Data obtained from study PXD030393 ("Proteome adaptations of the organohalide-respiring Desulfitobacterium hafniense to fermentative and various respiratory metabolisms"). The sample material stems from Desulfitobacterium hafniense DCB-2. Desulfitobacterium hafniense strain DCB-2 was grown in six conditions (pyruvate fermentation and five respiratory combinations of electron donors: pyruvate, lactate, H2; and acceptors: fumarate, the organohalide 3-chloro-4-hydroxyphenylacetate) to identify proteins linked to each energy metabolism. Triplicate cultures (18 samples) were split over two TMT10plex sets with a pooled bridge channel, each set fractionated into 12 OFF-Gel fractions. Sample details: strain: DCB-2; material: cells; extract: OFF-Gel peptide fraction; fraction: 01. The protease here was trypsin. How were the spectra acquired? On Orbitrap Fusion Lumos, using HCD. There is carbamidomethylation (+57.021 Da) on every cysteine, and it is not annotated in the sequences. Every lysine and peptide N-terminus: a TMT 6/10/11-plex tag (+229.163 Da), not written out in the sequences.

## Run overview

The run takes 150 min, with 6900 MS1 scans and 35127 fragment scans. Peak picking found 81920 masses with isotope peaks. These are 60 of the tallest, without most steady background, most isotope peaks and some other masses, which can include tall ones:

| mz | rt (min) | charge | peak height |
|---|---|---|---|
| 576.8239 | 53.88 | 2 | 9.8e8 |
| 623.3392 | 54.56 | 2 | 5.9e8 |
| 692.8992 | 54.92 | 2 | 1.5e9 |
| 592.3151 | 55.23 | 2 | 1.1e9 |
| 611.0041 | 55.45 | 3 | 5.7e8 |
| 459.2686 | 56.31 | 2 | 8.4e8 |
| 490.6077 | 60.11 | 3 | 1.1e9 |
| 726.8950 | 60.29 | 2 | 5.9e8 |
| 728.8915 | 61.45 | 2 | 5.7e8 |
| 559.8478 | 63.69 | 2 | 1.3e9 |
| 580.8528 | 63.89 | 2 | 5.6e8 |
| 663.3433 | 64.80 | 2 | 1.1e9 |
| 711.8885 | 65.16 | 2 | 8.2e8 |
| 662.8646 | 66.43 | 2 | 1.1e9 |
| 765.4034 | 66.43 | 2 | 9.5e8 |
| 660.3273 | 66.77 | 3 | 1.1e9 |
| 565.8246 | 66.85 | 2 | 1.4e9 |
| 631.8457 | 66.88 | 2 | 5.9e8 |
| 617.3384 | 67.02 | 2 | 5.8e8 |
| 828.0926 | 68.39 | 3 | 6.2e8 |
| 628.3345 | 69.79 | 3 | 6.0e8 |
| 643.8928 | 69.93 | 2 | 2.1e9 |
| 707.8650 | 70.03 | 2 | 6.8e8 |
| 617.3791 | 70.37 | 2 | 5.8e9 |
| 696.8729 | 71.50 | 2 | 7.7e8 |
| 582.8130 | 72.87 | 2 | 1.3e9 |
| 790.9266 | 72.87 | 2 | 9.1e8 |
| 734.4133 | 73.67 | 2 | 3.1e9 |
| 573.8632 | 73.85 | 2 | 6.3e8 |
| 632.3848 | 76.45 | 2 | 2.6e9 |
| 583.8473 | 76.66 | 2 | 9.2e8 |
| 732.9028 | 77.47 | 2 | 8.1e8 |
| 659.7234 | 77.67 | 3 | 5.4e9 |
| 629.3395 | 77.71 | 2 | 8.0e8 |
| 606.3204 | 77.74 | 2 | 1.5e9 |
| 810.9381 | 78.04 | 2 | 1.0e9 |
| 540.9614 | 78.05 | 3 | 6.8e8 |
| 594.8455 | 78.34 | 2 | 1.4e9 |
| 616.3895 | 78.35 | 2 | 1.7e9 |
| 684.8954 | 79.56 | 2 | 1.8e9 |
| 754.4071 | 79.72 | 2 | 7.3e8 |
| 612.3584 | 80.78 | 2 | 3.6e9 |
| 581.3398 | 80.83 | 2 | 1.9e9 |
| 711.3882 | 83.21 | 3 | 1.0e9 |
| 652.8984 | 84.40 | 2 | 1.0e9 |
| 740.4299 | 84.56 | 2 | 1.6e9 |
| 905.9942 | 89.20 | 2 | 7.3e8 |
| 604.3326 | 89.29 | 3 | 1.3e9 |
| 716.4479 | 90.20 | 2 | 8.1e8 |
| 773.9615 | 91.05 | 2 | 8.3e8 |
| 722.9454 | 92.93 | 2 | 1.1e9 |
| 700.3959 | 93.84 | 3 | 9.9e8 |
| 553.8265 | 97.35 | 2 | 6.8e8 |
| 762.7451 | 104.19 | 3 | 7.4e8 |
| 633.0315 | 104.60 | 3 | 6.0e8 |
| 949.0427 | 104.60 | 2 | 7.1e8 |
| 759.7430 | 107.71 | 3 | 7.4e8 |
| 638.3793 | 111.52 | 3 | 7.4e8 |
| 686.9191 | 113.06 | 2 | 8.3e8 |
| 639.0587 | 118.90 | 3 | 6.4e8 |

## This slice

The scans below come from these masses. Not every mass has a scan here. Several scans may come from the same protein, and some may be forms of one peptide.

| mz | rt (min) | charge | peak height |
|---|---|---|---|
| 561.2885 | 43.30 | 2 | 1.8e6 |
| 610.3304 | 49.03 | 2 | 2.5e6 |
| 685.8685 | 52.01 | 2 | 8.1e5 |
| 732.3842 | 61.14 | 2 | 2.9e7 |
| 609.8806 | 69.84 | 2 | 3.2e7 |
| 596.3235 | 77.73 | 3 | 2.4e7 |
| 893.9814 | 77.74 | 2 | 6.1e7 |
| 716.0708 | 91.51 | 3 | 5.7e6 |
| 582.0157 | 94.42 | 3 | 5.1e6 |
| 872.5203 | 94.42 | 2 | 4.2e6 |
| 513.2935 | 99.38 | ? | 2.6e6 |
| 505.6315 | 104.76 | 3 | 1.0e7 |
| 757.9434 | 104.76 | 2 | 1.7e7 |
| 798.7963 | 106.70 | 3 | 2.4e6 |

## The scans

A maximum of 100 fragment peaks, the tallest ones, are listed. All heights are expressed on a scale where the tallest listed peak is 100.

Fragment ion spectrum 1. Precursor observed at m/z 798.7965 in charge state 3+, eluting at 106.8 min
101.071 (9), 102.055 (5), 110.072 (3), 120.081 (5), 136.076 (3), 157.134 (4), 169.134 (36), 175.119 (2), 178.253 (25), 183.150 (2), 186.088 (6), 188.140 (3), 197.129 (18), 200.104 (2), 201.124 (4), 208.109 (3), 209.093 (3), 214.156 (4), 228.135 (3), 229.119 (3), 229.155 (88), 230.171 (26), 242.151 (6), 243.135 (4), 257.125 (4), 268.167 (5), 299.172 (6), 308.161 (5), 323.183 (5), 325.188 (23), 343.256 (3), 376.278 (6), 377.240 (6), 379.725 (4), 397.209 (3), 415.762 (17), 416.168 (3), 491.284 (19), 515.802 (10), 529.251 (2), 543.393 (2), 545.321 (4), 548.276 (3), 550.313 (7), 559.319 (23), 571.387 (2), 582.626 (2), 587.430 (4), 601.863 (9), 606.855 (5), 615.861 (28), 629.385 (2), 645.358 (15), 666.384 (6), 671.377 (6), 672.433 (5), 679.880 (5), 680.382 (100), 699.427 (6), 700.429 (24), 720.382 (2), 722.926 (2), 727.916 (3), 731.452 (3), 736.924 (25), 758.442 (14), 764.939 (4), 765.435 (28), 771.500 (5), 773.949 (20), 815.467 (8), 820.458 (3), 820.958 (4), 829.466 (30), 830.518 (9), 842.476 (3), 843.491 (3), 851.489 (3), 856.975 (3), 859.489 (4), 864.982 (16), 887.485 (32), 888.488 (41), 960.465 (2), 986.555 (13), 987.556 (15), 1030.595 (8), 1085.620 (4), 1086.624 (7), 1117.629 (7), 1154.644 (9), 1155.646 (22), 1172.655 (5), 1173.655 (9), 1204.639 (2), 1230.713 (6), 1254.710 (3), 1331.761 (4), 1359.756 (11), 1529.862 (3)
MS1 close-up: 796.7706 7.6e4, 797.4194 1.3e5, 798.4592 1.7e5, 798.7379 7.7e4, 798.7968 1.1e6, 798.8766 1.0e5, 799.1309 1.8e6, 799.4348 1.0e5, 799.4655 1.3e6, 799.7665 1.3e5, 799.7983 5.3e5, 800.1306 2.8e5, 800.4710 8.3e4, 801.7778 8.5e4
Match: KQDAESLELGQALQPVPL
Confidence: 99%
Protein: Flagellar M-ring protein (Dhaf_4150, B8FTR6)
Explained peaks:
mz,ion
229.155,y2
587.430,b1
830.518,b3
415.762,b3++
1030.595,b5
515.802,b5++
1117.629,b6
559.319,b6++
1230.713,b7
615.861,b7++
1359.756,b8
680.382,b8++
736.924,b9++
1529.862,b10
765.435,b10++
829.466,b11++
864.982,b12++
550.313,b6-H2O++
606.855,b7-H2O++
671.377,b8-H2O++
727.916,b9-H2O++
820.458,b11-H2O++
820.958,b11-NH3++
1331.761,a8
169.134,int. PV-CO
186.088,int. GQ
197.129,int. PV
200.104,int. QA
201.124,int. SL
214.156,int. LQ-CO
242.151,int. LQ
243.135,int. LE
257.125,int. GQA
299.172,int. LGQ
325.188,int. QPV
101.071,imm. Q
102.055,imm. E
230.171,intact tag

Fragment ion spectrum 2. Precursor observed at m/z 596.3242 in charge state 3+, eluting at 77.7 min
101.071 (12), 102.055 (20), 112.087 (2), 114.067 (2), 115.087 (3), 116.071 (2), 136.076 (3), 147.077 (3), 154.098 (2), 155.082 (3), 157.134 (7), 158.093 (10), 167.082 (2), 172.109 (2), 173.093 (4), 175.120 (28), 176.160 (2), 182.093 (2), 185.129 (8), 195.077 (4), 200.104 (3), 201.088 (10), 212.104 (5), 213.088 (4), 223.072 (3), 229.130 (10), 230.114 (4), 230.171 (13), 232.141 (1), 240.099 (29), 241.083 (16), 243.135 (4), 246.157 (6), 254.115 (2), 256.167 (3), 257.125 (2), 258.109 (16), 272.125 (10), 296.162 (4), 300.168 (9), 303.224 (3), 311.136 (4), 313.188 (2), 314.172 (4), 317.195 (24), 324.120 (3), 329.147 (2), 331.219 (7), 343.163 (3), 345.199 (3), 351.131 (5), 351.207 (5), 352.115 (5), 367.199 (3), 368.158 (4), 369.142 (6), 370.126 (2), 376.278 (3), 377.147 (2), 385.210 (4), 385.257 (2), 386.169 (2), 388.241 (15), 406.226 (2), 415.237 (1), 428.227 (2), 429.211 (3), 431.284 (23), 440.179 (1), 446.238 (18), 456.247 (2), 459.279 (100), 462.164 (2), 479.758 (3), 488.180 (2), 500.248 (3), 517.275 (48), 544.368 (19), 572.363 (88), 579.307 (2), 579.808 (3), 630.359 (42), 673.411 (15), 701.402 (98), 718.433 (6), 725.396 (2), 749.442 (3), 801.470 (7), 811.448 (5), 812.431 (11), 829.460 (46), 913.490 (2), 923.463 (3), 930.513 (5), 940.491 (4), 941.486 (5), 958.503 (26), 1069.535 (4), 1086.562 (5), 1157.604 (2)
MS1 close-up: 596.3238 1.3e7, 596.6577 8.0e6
Match: TGALEQEQALAEAAR
Confidence: 99%
Protein: Flagellar M-ring protein (Dhaf_4150, B8FTR6)
Explained peaks:
mz,ion
175.120,y1
246.157,y2
317.195,y3
446.238,y4
517.275,y5
630.359,y6
479.758,y9++
331.219,b1
388.241,b2
459.279,b3
572.363,b4
701.402,b5
829.460,b6
958.503,b7
1086.562,b8
1157.604,b9
158.093,y1-NH3
229.130,y2-NH3
300.168,y3-NH3
428.227,y4-H2O
429.211,y4-NH3
500.248,y5-NH3
406.226,y8-H2O++
811.448,b6-H2O
812.431,b6-NH3
940.491,b7-H2O
941.486,b7-NH3
1069.535,b8-NH3
303.224,a1
431.284,a3
544.368,a4
673.411,a5
801.470,a6
930.513,a7
157.134,int. AL-CO
172.109,int. QA-CO
173.093,int. AE-CO
185.129,int. AL
200.104,int. QA
201.088,int. AE
230.114,int. EQ-CO
240.099,int. EQ-H2O
243.135,int. LE
254.115,int. AEA-H2O
256.167,int. ALA
258.109,int. EQ
272.125,int. AEA
296.162,int. ALE-H2O
311.136,int. EQA-H2O
313.188,int. QAL
314.172,int. ALE
329.147,int. EQA
343.163,int. AEAA
368.158,int. QEQ-H2O
385.210,int. ALAE
386.169,int. QEQ
101.071,imm. Q
102.055,imm. E
112.087,imm. R-NH3
230.171,intact tag

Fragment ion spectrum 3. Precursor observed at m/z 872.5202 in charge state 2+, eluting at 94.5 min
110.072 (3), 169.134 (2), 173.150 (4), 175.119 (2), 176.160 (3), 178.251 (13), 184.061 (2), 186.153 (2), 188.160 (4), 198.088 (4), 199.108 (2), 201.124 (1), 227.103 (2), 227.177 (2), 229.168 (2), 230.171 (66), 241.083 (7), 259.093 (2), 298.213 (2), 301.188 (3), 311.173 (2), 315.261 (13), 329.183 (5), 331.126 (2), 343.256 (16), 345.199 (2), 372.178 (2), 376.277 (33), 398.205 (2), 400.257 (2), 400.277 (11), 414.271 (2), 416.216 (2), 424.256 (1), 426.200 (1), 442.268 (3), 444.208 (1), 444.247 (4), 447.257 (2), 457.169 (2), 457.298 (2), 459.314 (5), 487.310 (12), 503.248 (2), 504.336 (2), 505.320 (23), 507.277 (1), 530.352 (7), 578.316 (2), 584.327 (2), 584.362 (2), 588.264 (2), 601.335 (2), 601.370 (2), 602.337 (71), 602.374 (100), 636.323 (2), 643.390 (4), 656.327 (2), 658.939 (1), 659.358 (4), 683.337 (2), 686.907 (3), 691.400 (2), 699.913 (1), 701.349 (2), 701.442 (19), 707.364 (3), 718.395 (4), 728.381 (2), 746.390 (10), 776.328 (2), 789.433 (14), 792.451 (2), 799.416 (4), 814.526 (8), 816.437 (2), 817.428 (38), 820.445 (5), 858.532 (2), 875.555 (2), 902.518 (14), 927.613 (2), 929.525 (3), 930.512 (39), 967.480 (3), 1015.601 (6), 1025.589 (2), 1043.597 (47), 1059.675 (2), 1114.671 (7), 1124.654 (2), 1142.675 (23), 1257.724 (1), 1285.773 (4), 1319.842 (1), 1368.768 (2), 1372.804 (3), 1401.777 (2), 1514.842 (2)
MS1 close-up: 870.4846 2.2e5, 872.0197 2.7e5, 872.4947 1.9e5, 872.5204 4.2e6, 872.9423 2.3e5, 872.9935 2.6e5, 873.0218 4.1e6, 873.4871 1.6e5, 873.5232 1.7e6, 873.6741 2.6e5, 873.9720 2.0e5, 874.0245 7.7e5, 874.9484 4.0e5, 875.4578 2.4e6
Match: LGSN[Deamidated]GSAILVPEK
Confidence: 99%
Protein: Flagellar M-ring protein (Dhaf_4150, B8FTR6)
Explained peaks:
mz,ion
376.277,y1
505.320,y2
602.374,y3
701.442,y4
814.526,y5
927.613,y6
1257.724,y10
1401.777,y12
343.256,b1
400.277,b2
487.310,b3
602.337,b4
659.358,b5
746.390,b6
817.428,b7
930.512,b8
1043.597,b9
1142.675,b10
1368.768,b12
584.362,y3-H2O
584.327,b4-H2O
728.381,b6-H2O
799.416,b7-H2O
1025.589,b9-H2O
1124.654,b10-H2O
315.261,a1
459.314,a3
718.395,a6
789.433,a7
902.518,a8
1015.601,a9
1114.671,a10
199.108,int. PE-CO
227.103,int. PE
227.177,int. IL
298.213,int. AIL
329.183,int. GSAI
331.126,int. N[Deamidated]GSA
230.171,intact tag

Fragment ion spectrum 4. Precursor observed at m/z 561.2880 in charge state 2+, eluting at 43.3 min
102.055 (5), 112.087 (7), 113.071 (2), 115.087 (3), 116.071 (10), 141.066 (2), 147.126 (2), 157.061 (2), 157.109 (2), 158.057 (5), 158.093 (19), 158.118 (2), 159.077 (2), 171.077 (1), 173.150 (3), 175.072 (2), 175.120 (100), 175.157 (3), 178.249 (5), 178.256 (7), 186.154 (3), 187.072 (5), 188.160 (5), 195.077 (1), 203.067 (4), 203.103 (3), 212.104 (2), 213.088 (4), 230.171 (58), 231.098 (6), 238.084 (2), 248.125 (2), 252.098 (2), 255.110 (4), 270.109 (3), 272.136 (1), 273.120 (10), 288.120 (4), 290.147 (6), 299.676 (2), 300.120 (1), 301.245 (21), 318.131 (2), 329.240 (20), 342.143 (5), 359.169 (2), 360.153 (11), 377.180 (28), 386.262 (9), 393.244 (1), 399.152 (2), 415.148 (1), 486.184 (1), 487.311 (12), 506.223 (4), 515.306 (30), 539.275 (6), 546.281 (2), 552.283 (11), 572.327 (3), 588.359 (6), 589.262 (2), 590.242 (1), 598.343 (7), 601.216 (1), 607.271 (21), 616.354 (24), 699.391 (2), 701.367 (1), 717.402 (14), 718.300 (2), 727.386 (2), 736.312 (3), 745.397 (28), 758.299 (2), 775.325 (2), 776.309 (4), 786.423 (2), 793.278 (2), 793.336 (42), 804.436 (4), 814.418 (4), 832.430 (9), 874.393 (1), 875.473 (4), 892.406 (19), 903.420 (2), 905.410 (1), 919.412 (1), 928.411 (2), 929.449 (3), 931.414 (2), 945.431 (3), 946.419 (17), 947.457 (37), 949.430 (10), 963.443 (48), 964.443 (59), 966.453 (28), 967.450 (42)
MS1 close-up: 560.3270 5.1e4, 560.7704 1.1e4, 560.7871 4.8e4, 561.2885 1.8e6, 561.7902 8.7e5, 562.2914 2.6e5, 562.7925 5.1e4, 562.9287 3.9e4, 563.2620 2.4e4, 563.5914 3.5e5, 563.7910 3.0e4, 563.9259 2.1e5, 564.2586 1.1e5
Match: VGETESDR
Confidence: 99%
Protein: Flagellar M-ring protein (Dhaf_4150, B8FTR6)
Explained peaks:
mz,ion
175.120,y1
290.147,y2
377.180,y3
506.223,y4
607.271,y5
736.312,y6
793.336,y7
329.240,b1
386.262,b2
515.306,b3
616.354,b4
745.397,b5
832.430,b6
947.457,b7
157.109,y1-H2O
158.093,y1-NH3
272.136,y2-H2O
273.120,y2-NH3
359.169,y3-H2O
360.153,y3-NH3
589.262,y5-H2O
590.242,y5-NH3
718.300,y6-H2O
775.325,y7-H2O
776.309,y7-NH3
598.343,b4-H2O
727.386,b5-H2O
814.418,b6-H2O
929.449,b7-H2O
301.245,a1
487.311,a3
588.359,a4
717.402,a5
804.436,a6
552.283,precursor-H2O++
159.077,int. GE-CO
175.072,int. SD-CO
187.072,int. GE
203.067,int. SD
203.103,int. ET-CO
213.088,int. ET-H2O
231.098,int. ET
270.109,int. GET-H2O
288.120,int. GET
300.120,int. TES-H2O
318.131,int. TES
102.055,imm. E
112.087,imm. R-NH3
230.171,intact tag

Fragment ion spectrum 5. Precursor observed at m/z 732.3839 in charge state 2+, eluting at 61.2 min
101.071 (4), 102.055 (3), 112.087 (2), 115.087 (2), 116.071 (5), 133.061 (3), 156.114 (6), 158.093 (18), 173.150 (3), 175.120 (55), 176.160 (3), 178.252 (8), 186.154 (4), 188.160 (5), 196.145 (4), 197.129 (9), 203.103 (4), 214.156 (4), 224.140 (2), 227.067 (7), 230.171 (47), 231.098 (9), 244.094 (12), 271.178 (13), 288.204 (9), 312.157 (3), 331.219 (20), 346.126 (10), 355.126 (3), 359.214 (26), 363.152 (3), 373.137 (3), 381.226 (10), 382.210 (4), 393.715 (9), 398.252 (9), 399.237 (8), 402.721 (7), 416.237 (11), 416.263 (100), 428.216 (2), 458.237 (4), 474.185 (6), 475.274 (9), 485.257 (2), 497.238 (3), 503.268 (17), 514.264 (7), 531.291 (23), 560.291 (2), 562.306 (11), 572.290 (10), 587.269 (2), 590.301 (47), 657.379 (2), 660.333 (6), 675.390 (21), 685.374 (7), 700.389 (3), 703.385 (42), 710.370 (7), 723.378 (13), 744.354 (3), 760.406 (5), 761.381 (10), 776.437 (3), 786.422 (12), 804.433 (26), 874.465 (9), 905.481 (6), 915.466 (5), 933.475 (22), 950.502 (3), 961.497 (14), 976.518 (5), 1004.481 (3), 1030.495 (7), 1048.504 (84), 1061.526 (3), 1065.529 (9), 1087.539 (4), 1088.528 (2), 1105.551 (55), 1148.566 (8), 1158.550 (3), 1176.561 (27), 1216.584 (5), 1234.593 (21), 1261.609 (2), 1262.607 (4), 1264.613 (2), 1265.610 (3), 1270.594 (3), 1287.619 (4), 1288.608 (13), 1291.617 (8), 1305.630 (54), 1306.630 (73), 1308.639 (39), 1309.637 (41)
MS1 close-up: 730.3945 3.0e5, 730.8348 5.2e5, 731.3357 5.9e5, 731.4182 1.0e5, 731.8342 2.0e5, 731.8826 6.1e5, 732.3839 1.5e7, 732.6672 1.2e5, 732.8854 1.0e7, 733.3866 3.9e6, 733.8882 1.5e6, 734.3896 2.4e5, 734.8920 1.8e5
Match: EGSSITEDQIR
Confidence: 99%
Protein: Flagellar M-ring protein (Dhaf_4150, B8FTR6)
Explained peaks:
mz,ion
175.120,y1
288.204,y2
416.263,y3
531.291,y4
660.333,y5
761.381,y6
874.465,y7
961.497,y8
1105.551,y10
359.214,b1
416.237,b2
503.268,b3
590.301,b4
703.385,b5
804.433,b6
933.475,b7
1048.504,b8
1176.561,b9
158.093,y1-NH3
271.178,y2-NH3
398.252,y3-H2O
399.237,y3-NH3
514.264,y4-NH3
744.354,y6-NH3
1087.539,y10-H2O
1088.528,y10-NH3
485.257,b3-H2O
572.290,b4-H2O
685.374,b5-H2O
786.422,b6-H2O
915.466,b7-H2O
1030.495,b8-H2O
1158.550,b9-H2O
331.219,a1
475.274,a3
562.306,a4
675.390,a5
776.437,a6
905.481,a7
1148.566,a9
723.378,precursor-H2O++
203.103,int. TE-CO
231.098,int. TE
244.094,int. DQ
346.126,int. TED
355.126,int. EDQ-H2O
373.137,int. EDQ
474.185,int. TEDQ
101.071,imm. Q
102.055,imm. E
112.087,imm. R-NH3
230.171,intact tag

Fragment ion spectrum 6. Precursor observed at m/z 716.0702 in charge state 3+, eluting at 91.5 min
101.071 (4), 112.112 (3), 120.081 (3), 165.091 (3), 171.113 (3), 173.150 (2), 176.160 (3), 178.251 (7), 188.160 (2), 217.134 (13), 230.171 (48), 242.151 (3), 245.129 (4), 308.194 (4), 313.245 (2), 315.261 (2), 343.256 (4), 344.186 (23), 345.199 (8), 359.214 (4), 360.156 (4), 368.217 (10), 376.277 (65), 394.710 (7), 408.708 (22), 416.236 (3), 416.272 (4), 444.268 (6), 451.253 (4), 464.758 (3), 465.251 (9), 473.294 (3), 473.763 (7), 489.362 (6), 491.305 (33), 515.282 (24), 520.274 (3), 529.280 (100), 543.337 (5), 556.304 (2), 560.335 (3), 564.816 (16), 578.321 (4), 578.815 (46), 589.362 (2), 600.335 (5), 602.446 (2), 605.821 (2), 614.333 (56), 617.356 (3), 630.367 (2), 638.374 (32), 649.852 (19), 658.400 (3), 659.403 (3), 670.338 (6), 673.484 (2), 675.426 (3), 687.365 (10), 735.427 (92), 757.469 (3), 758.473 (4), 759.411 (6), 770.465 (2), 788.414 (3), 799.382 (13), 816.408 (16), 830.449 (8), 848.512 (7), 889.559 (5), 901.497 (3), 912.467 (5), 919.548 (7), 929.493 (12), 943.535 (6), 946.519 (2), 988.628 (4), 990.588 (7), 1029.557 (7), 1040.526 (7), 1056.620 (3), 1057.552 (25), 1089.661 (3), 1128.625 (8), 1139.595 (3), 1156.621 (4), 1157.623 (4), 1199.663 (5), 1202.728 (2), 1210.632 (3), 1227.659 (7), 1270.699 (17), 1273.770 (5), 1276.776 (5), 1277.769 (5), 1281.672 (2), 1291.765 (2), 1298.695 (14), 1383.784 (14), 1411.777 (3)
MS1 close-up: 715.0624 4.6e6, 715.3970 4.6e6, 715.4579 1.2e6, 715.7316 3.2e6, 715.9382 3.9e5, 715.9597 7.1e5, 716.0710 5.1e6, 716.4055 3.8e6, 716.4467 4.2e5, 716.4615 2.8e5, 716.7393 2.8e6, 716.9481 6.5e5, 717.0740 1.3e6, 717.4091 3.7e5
Match: ERGDEIQVAALPFDK
Confidence: 99%
Protein: Flagellar M-ring protein (Dhaf_4150, B8FTR6)
Explained peaks:
mz,ion
376.277,y1
491.305,y2
638.374,y3
735.427,y4
368.217,y4++
848.512,y5
919.548,y6
990.588,y7
1089.661,y8
359.214,b1
687.365,b4
344.186,b4++
816.408,b5
408.708,b5++
929.493,b6
465.251,b6++
1057.552,b7
529.280,b7++
1156.621,b8
578.815,b8++
1227.659,b9
614.333,b9++
1298.695,b10
649.852,b10++
1411.777,b11
473.294,y2-H2O
670.338,b4-NH3
799.382,b5-NH3
912.467,b6-NH3
1040.526,b7-NH3
520.274,b7-H2O++
1139.595,b8-NH3
1210.632,b9-NH3
605.821,b9-NH3++
1281.672,b10-NH3
788.414,a5
901.497,a6
1029.557,a7
1128.625,a8
1199.663,a9
1270.699,a10
1383.784,a11
171.113,int. VA
217.134,int. PF-CO
242.151,int. IQ
245.129,int. PF
360.156,int. PFD
101.071,imm. Q
120.081,imm. F
230.171,intact tag
1157.623,b8 isotope

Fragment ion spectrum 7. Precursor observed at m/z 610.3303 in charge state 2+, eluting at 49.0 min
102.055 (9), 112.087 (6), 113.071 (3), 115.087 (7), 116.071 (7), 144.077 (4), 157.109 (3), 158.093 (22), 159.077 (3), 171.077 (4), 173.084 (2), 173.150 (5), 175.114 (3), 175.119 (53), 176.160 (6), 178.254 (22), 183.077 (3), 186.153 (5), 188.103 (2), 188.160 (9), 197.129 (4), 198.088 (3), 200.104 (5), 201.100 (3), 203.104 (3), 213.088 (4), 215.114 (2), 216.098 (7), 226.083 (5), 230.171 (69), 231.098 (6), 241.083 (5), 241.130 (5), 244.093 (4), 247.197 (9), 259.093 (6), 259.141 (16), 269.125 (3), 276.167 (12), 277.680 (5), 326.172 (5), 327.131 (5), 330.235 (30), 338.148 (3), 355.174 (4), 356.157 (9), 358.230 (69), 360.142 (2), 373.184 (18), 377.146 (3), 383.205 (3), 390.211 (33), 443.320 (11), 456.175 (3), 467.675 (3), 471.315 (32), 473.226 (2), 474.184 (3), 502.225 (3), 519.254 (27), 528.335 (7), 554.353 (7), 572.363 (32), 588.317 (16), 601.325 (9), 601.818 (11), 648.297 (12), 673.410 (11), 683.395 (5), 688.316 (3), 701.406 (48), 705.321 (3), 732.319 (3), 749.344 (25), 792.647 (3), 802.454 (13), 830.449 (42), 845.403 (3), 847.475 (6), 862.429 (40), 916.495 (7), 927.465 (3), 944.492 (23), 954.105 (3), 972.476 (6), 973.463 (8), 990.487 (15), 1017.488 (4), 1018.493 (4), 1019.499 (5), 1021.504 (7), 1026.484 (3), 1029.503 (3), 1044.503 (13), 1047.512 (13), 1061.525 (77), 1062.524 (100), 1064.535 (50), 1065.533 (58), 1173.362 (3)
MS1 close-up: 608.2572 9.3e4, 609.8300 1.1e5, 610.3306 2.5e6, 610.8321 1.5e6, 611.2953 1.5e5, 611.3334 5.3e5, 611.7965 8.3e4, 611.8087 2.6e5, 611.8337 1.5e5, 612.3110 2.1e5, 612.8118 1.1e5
Match: QLTEENTR
Confidence: 99%
Protein: Flagellar M-ring protein (Dhaf_4150, B8FTR6)
Explained peaks:
mz,ion
175.119,y1
276.167,y2
390.211,y3
519.254,y4
648.297,y5
749.344,y6
862.429,y7
358.230,b1
471.315,b2
572.363,b3
701.406,b4
830.449,b5
944.492,b6
157.109,y1-H2O
158.093,y1-NH3
259.141,y2-NH3
373.184,y3-NH3
502.225,y4-NH3
732.319,y6-NH3
845.403,y7-NH3
554.353,b3-H2O
683.395,b4-H2O
927.465,b6-NH3
330.235,a1
443.320,a2
673.410,a4
802.454,a5
916.495,a6
601.325,precursor-H2O++
601.818,precursor-NH3++
188.103,int. NT-CO
198.088,int. NT-H2O
203.104,int. TE-CO
213.088,int. TE-H2O
216.098,int. NT
226.083,int. EN-H2O
231.098,int. TE
241.083,int. EE-H2O
244.093,int. EN
259.093,int. EE
360.142,int. TEE
473.226,int. LTEE
474.184,int. TEEN
102.055,imm. E
112.087,imm. R-NH3
230.171,intact tag

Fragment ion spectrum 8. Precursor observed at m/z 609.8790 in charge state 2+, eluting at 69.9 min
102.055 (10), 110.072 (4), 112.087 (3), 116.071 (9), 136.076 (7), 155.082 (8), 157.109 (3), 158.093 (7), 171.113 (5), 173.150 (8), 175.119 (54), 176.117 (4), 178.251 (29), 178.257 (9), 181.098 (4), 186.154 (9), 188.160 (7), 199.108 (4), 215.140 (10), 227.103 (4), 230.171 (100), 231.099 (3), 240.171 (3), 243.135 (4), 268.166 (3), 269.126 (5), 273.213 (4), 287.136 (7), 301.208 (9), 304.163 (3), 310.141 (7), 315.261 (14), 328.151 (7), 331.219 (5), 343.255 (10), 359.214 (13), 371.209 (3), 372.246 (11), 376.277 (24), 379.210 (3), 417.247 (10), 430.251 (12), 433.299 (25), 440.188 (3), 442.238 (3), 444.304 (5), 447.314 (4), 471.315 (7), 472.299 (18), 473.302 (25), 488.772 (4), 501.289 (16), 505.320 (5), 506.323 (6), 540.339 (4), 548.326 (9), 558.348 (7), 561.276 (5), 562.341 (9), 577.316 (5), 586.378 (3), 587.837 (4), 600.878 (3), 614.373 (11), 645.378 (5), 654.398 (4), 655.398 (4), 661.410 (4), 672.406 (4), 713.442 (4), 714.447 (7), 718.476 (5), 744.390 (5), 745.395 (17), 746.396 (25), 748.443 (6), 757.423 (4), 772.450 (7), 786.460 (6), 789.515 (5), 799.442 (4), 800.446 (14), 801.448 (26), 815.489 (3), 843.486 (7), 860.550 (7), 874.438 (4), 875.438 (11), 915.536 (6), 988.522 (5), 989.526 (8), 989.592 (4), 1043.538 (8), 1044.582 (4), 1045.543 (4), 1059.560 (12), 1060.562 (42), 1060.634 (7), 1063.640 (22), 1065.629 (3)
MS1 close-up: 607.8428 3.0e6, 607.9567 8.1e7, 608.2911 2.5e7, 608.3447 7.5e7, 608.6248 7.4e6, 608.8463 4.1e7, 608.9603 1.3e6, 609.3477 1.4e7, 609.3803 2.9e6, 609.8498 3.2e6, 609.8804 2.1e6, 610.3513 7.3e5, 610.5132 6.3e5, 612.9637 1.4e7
Match: no confident match

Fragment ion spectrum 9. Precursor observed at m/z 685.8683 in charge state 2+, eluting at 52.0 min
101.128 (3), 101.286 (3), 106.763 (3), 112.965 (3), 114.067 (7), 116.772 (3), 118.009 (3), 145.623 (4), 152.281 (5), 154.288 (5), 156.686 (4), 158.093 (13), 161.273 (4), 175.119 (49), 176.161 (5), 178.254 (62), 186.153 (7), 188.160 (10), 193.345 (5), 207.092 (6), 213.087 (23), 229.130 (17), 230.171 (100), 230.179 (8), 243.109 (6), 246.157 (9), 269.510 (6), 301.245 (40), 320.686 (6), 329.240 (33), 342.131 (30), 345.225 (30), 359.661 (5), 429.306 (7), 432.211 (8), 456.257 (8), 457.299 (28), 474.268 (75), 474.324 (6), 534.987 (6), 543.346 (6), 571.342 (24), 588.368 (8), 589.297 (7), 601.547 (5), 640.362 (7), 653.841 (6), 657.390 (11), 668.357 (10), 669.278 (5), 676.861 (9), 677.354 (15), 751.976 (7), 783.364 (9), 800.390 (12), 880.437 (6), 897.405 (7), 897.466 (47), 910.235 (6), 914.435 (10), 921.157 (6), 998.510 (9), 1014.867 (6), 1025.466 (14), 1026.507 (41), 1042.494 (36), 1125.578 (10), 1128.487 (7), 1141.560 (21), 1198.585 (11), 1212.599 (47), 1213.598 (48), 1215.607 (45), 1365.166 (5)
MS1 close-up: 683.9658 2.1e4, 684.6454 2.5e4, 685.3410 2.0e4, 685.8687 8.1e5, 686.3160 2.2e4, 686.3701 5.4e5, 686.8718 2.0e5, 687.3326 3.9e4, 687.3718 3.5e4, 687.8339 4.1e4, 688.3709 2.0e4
Match: VQNNPDEVAR
Confidence: 99%
Protein: Flagellar M-ring protein (Dhaf_4150, B8FTR6)
Explained peaks:
mz,ion
175.119,y1
246.157,y2
345.225,y3
474.268,y4
589.297,y5
800.390,y7
914.435,y8
1042.494,y9
329.240,b1
457.299,b2
571.342,b3
897.466,b6
1026.507,b7
1125.578,b8
158.093,y1-NH3
229.130,y2-NH3
456.257,y4-H2O
783.364,y7-NH3
897.405,y8-NH3
1025.466,y9-NH3
668.357,b4-NH3
880.437,b6-NH3
301.245,a1
429.306,a2
543.346,a3
998.510,a7
676.861,precursor-H2O++
677.354,precursor-NH3++
213.087,int. PD
243.109,int. QN
342.131,int. PDE
230.171,intact tag

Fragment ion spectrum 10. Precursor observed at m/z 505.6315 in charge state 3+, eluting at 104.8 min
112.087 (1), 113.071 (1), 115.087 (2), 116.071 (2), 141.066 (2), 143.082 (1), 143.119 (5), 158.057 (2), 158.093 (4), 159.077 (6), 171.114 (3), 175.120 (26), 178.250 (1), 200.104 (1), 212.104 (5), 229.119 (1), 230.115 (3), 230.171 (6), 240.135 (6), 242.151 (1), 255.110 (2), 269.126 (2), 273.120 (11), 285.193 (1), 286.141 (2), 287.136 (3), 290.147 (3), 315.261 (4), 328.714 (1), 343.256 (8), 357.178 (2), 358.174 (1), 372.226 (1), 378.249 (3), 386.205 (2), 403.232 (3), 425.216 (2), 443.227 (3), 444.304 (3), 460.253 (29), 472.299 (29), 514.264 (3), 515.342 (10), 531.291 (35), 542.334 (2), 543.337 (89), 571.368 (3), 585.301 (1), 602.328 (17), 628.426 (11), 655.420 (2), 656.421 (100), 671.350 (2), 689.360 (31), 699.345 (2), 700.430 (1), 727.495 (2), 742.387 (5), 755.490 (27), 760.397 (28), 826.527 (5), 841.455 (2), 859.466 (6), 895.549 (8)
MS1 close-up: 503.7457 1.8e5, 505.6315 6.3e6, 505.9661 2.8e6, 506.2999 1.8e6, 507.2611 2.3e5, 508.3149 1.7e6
Match: IEAIVASAAGIDR
Confidence: 99%
Protein: Flagellar M-ring protein (Dhaf_4150, B8FTR6)
Explained peaks:
mz,ion
175.120,y1
290.147,y2
403.232,y3
460.253,y4
531.291,y5
602.328,y6
689.360,y7
760.397,y8
859.466,y9
343.256,b1
472.299,b2
543.337,b3
656.421,b4
755.490,b5
826.527,b6
158.093,y1-NH3
273.120,y2-NH3
386.205,y3-NH3
443.227,y4-NH3
514.264,y5-NH3
585.301,y6-NH3
671.350,y7-H2O
742.387,y8-H2O
841.455,y9-H2O
895.549,b7-H2O
315.261,a1
444.304,a2
515.342,a3
628.426,a4
727.495,a5
115.087,int. AA-CO
141.066,int. AS-H2O
143.082,int. AA
143.119,int. VA-CO
159.077,int. AS
171.114,int. VA
200.104,int. AAG
212.104,int. ASA-H2O
229.119,int. ID
230.115,int. ASA
242.151,int. AGI
286.141,int. GID
287.136,int. SAAG
357.178,int. AGID
112.087,imm. R-NH3
230.171,intact tag

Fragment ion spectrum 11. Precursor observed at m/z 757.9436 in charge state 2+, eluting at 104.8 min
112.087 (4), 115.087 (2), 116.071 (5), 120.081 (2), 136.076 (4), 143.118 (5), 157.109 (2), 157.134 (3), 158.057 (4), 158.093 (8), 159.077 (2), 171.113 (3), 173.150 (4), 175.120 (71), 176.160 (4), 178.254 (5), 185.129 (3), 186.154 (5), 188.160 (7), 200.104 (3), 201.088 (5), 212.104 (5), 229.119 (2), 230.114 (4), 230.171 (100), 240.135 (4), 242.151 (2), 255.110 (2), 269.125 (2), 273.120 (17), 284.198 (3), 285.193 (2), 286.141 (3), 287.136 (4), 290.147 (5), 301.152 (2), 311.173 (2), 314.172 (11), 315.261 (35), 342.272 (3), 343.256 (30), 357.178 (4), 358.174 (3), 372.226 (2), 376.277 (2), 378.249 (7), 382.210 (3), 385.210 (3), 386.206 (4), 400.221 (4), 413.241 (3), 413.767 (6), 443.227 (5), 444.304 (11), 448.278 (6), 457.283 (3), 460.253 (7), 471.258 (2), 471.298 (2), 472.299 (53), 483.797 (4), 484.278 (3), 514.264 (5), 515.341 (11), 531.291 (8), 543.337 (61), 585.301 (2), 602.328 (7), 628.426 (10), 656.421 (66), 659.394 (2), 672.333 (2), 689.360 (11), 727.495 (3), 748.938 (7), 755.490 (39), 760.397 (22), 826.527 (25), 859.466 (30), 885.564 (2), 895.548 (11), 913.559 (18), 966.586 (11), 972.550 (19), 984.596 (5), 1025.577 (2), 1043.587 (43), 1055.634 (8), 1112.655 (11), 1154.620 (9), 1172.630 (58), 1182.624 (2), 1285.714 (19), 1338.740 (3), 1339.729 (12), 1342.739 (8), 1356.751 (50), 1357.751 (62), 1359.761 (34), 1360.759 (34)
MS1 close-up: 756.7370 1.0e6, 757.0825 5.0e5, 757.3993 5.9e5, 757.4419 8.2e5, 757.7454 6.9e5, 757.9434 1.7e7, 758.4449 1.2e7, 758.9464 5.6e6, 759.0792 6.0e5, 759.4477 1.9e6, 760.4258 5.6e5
Same neutral mass as scan 10, in a different charge state and at about the same time. Recurring here: scan 10's y1, y2, y4, y5, y6, y7, y8 and y9.
Match: IEAIVASAAGIDR
Confidence: 99%
Protein: Flagellar M-ring protein (Dhaf_4150, B8FTR6)
Explained peaks:
mz,ion
175.120,y1
290.147,y2
460.253,y4
531.291,y5
602.328,y6
689.360,y7
760.397,y8
859.466,y9
972.550,y10
1043.587,y11
1172.630,y12
343.256,b1
472.299,b2
543.337,b3
656.421,b4
755.490,b5
826.527,b6
913.559,b7
984.596,b8
1055.634,b9
1112.655,b10
157.109,y1-H2O
158.093,y1-NH3
273.120,y2-NH3
386.206,y3-NH3
443.227,y4-NH3
514.264,y5-NH3
585.301,y6-NH3
672.333,y7-NH3
1025.577,y11-H2O
1154.620,y12-H2O
895.548,b7-H2O
966.586,b8-H2O
315.261,a1
444.304,a2
515.341,a3
628.426,a4
727.495,a5
885.564,a7
748.938,precursor-H2O++
143.118,int. VA-CO
157.134,int. AI-CO
159.077,int. AS
171.113,int. VA
185.129,int. AI
200.104,int. AAG
201.088,int. EA
212.104,int. ASA-H2O
229.119,int. ID
230.114,int. ASA
242.151,int. AGI
284.198,int. AIV
286.141,int. GID
287.136,int. SAAG
301.152,int. ASAA
314.172,int. EAI
357.178,int. AGID
413.241,int. EAIV
112.087,imm. R-NH3
230.171,intact tag

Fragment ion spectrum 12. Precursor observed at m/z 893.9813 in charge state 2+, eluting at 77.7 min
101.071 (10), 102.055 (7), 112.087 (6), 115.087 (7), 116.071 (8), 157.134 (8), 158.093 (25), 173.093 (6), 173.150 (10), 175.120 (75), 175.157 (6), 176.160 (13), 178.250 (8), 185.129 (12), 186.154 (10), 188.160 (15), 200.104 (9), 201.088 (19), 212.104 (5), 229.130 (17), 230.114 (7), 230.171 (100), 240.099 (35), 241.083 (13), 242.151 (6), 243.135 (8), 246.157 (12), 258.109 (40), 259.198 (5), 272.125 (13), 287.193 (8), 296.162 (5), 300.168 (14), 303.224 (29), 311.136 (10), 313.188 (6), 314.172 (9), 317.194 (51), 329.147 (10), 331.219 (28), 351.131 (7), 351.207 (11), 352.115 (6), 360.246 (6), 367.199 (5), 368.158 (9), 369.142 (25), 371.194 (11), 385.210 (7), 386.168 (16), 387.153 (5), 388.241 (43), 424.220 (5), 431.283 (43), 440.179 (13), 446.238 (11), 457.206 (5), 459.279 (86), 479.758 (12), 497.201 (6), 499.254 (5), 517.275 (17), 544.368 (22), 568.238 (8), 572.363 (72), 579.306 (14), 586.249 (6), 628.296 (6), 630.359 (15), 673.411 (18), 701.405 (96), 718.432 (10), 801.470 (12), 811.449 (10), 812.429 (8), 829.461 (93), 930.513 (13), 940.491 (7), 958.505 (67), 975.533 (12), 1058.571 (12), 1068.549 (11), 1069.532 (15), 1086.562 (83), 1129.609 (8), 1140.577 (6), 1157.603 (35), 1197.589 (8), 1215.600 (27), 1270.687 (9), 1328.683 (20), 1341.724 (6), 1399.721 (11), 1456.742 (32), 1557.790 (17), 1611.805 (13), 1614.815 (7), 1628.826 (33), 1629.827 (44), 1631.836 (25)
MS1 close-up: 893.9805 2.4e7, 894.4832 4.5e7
Same neutral mass as scan 2, at another charge and at about the same time. Recurring here: that scan's b9, y1, y2, y3, y4, y5, y6 and y9++.
Match: TGALEQEQALAEAAR
Confidence: 99%
Protein: Flagellar M-ring protein (Dhaf_4150, B8FTR6)
Explained peaks:
mz,ion
175.120,y1
246.157,y2
317.194,y3
446.238,y4
517.275,y5
630.359,y6
479.758,y9++
1215.600,y11
1328.683,y12
1399.721,y13
1456.742,y14
331.219,b1
388.241,b2
459.279,b3
572.363,b4
701.405,b5
829.461,b6
958.505,b7
1086.562,b8
1157.603,b9
1270.687,b10
1341.724,b11
158.093,y1-NH3
229.130,y2-NH3
300.168,y3-NH3
1197.589,y11-H2O
811.449,b6-H2O
940.491,b7-H2O
1068.549,b8-H2O
1069.532,b8-NH3
1140.577,b9-NH3
303.224,a1
360.246,a2
431.283,a3
544.368,a4
673.411,a5
801.470,a6
930.513,a7
1058.571,a8
1129.609,a9
157.134,int. AL-CO
173.093,int. AE-CO
185.129,int. AL
200.104,int. QA
201.088,int. AE
230.114,int. EQ-CO
240.099,int. EQ-H2O
242.151,int. GAL
243.135,int. LE
258.109,int. EQ
272.125,int. AEA
296.162,int. ALE-H2O
311.136,int. EQA-H2O
313.188,int. QAL
314.172,int. ALE
329.147,int. EQA
368.158,int. QEQ-H2O
369.142,int. EQE-H2O
371.194,int. LEQ
385.210,int. ALAE
386.168,int. QEQ
387.153,int. EQE
457.206,int. QEQA
101.071,imm. Q
102.055,imm. E
112.087,imm. R-NH3
230.171,intact tag

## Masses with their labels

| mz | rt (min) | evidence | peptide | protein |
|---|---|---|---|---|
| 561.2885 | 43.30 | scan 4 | VGETESDR | Flagellar M-ring protein (B8FTR6) |
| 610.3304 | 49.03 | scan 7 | QLTEENTR | Flagellar M-ring protein (B8FTR6) |
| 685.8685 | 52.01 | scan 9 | VQNNPDEVAR | Flagellar M-ring protein (B8FTR6) |
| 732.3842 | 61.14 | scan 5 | EGSSITEDQIR | Flagellar M-ring protein (B8FTR6) |
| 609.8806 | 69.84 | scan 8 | unassigned | - |
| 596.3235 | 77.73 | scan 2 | TGALEQEQALAEAAR | Flagellar M-ring protein (B8FTR6) |
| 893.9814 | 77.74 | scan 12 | TGALEQEQALAEAAR | Flagellar M-ring protein (B8FTR6) |
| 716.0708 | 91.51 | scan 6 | ERGDEIQVAALPFDK | Flagellar M-ring protein (B8FTR6) |
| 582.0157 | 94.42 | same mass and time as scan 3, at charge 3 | LGSN[Deamidated]GSAILVPEK | Flagellar M-ring protein (B8FTR6) |
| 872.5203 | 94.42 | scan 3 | LGSN[Deamidated]GSAILVPEK | Flagellar M-ring protein (B8FTR6) |
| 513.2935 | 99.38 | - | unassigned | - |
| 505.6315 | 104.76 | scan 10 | IEAIVASAAGIDR | Flagellar M-ring protein (B8FTR6) |
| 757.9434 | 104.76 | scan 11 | IEAIVASAAGIDR | Flagellar M-ring protein (B8FTR6) |
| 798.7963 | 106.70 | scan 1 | KQDAESLELGQALQPVPL | Flagellar M-ring protein (B8FTR6) |

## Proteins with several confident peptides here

- Scans 1, 2, 3, 4, 5, 6, 7, 9, 10, 11 and 12: 9 peptides of Flagellar M-ring protein (Dhaf_4150, B8FTR6). These scans cover residues 78-90, 121-128, 182-192, 242-249, 382-424, 456-473 and 518-527 of its 537 residues.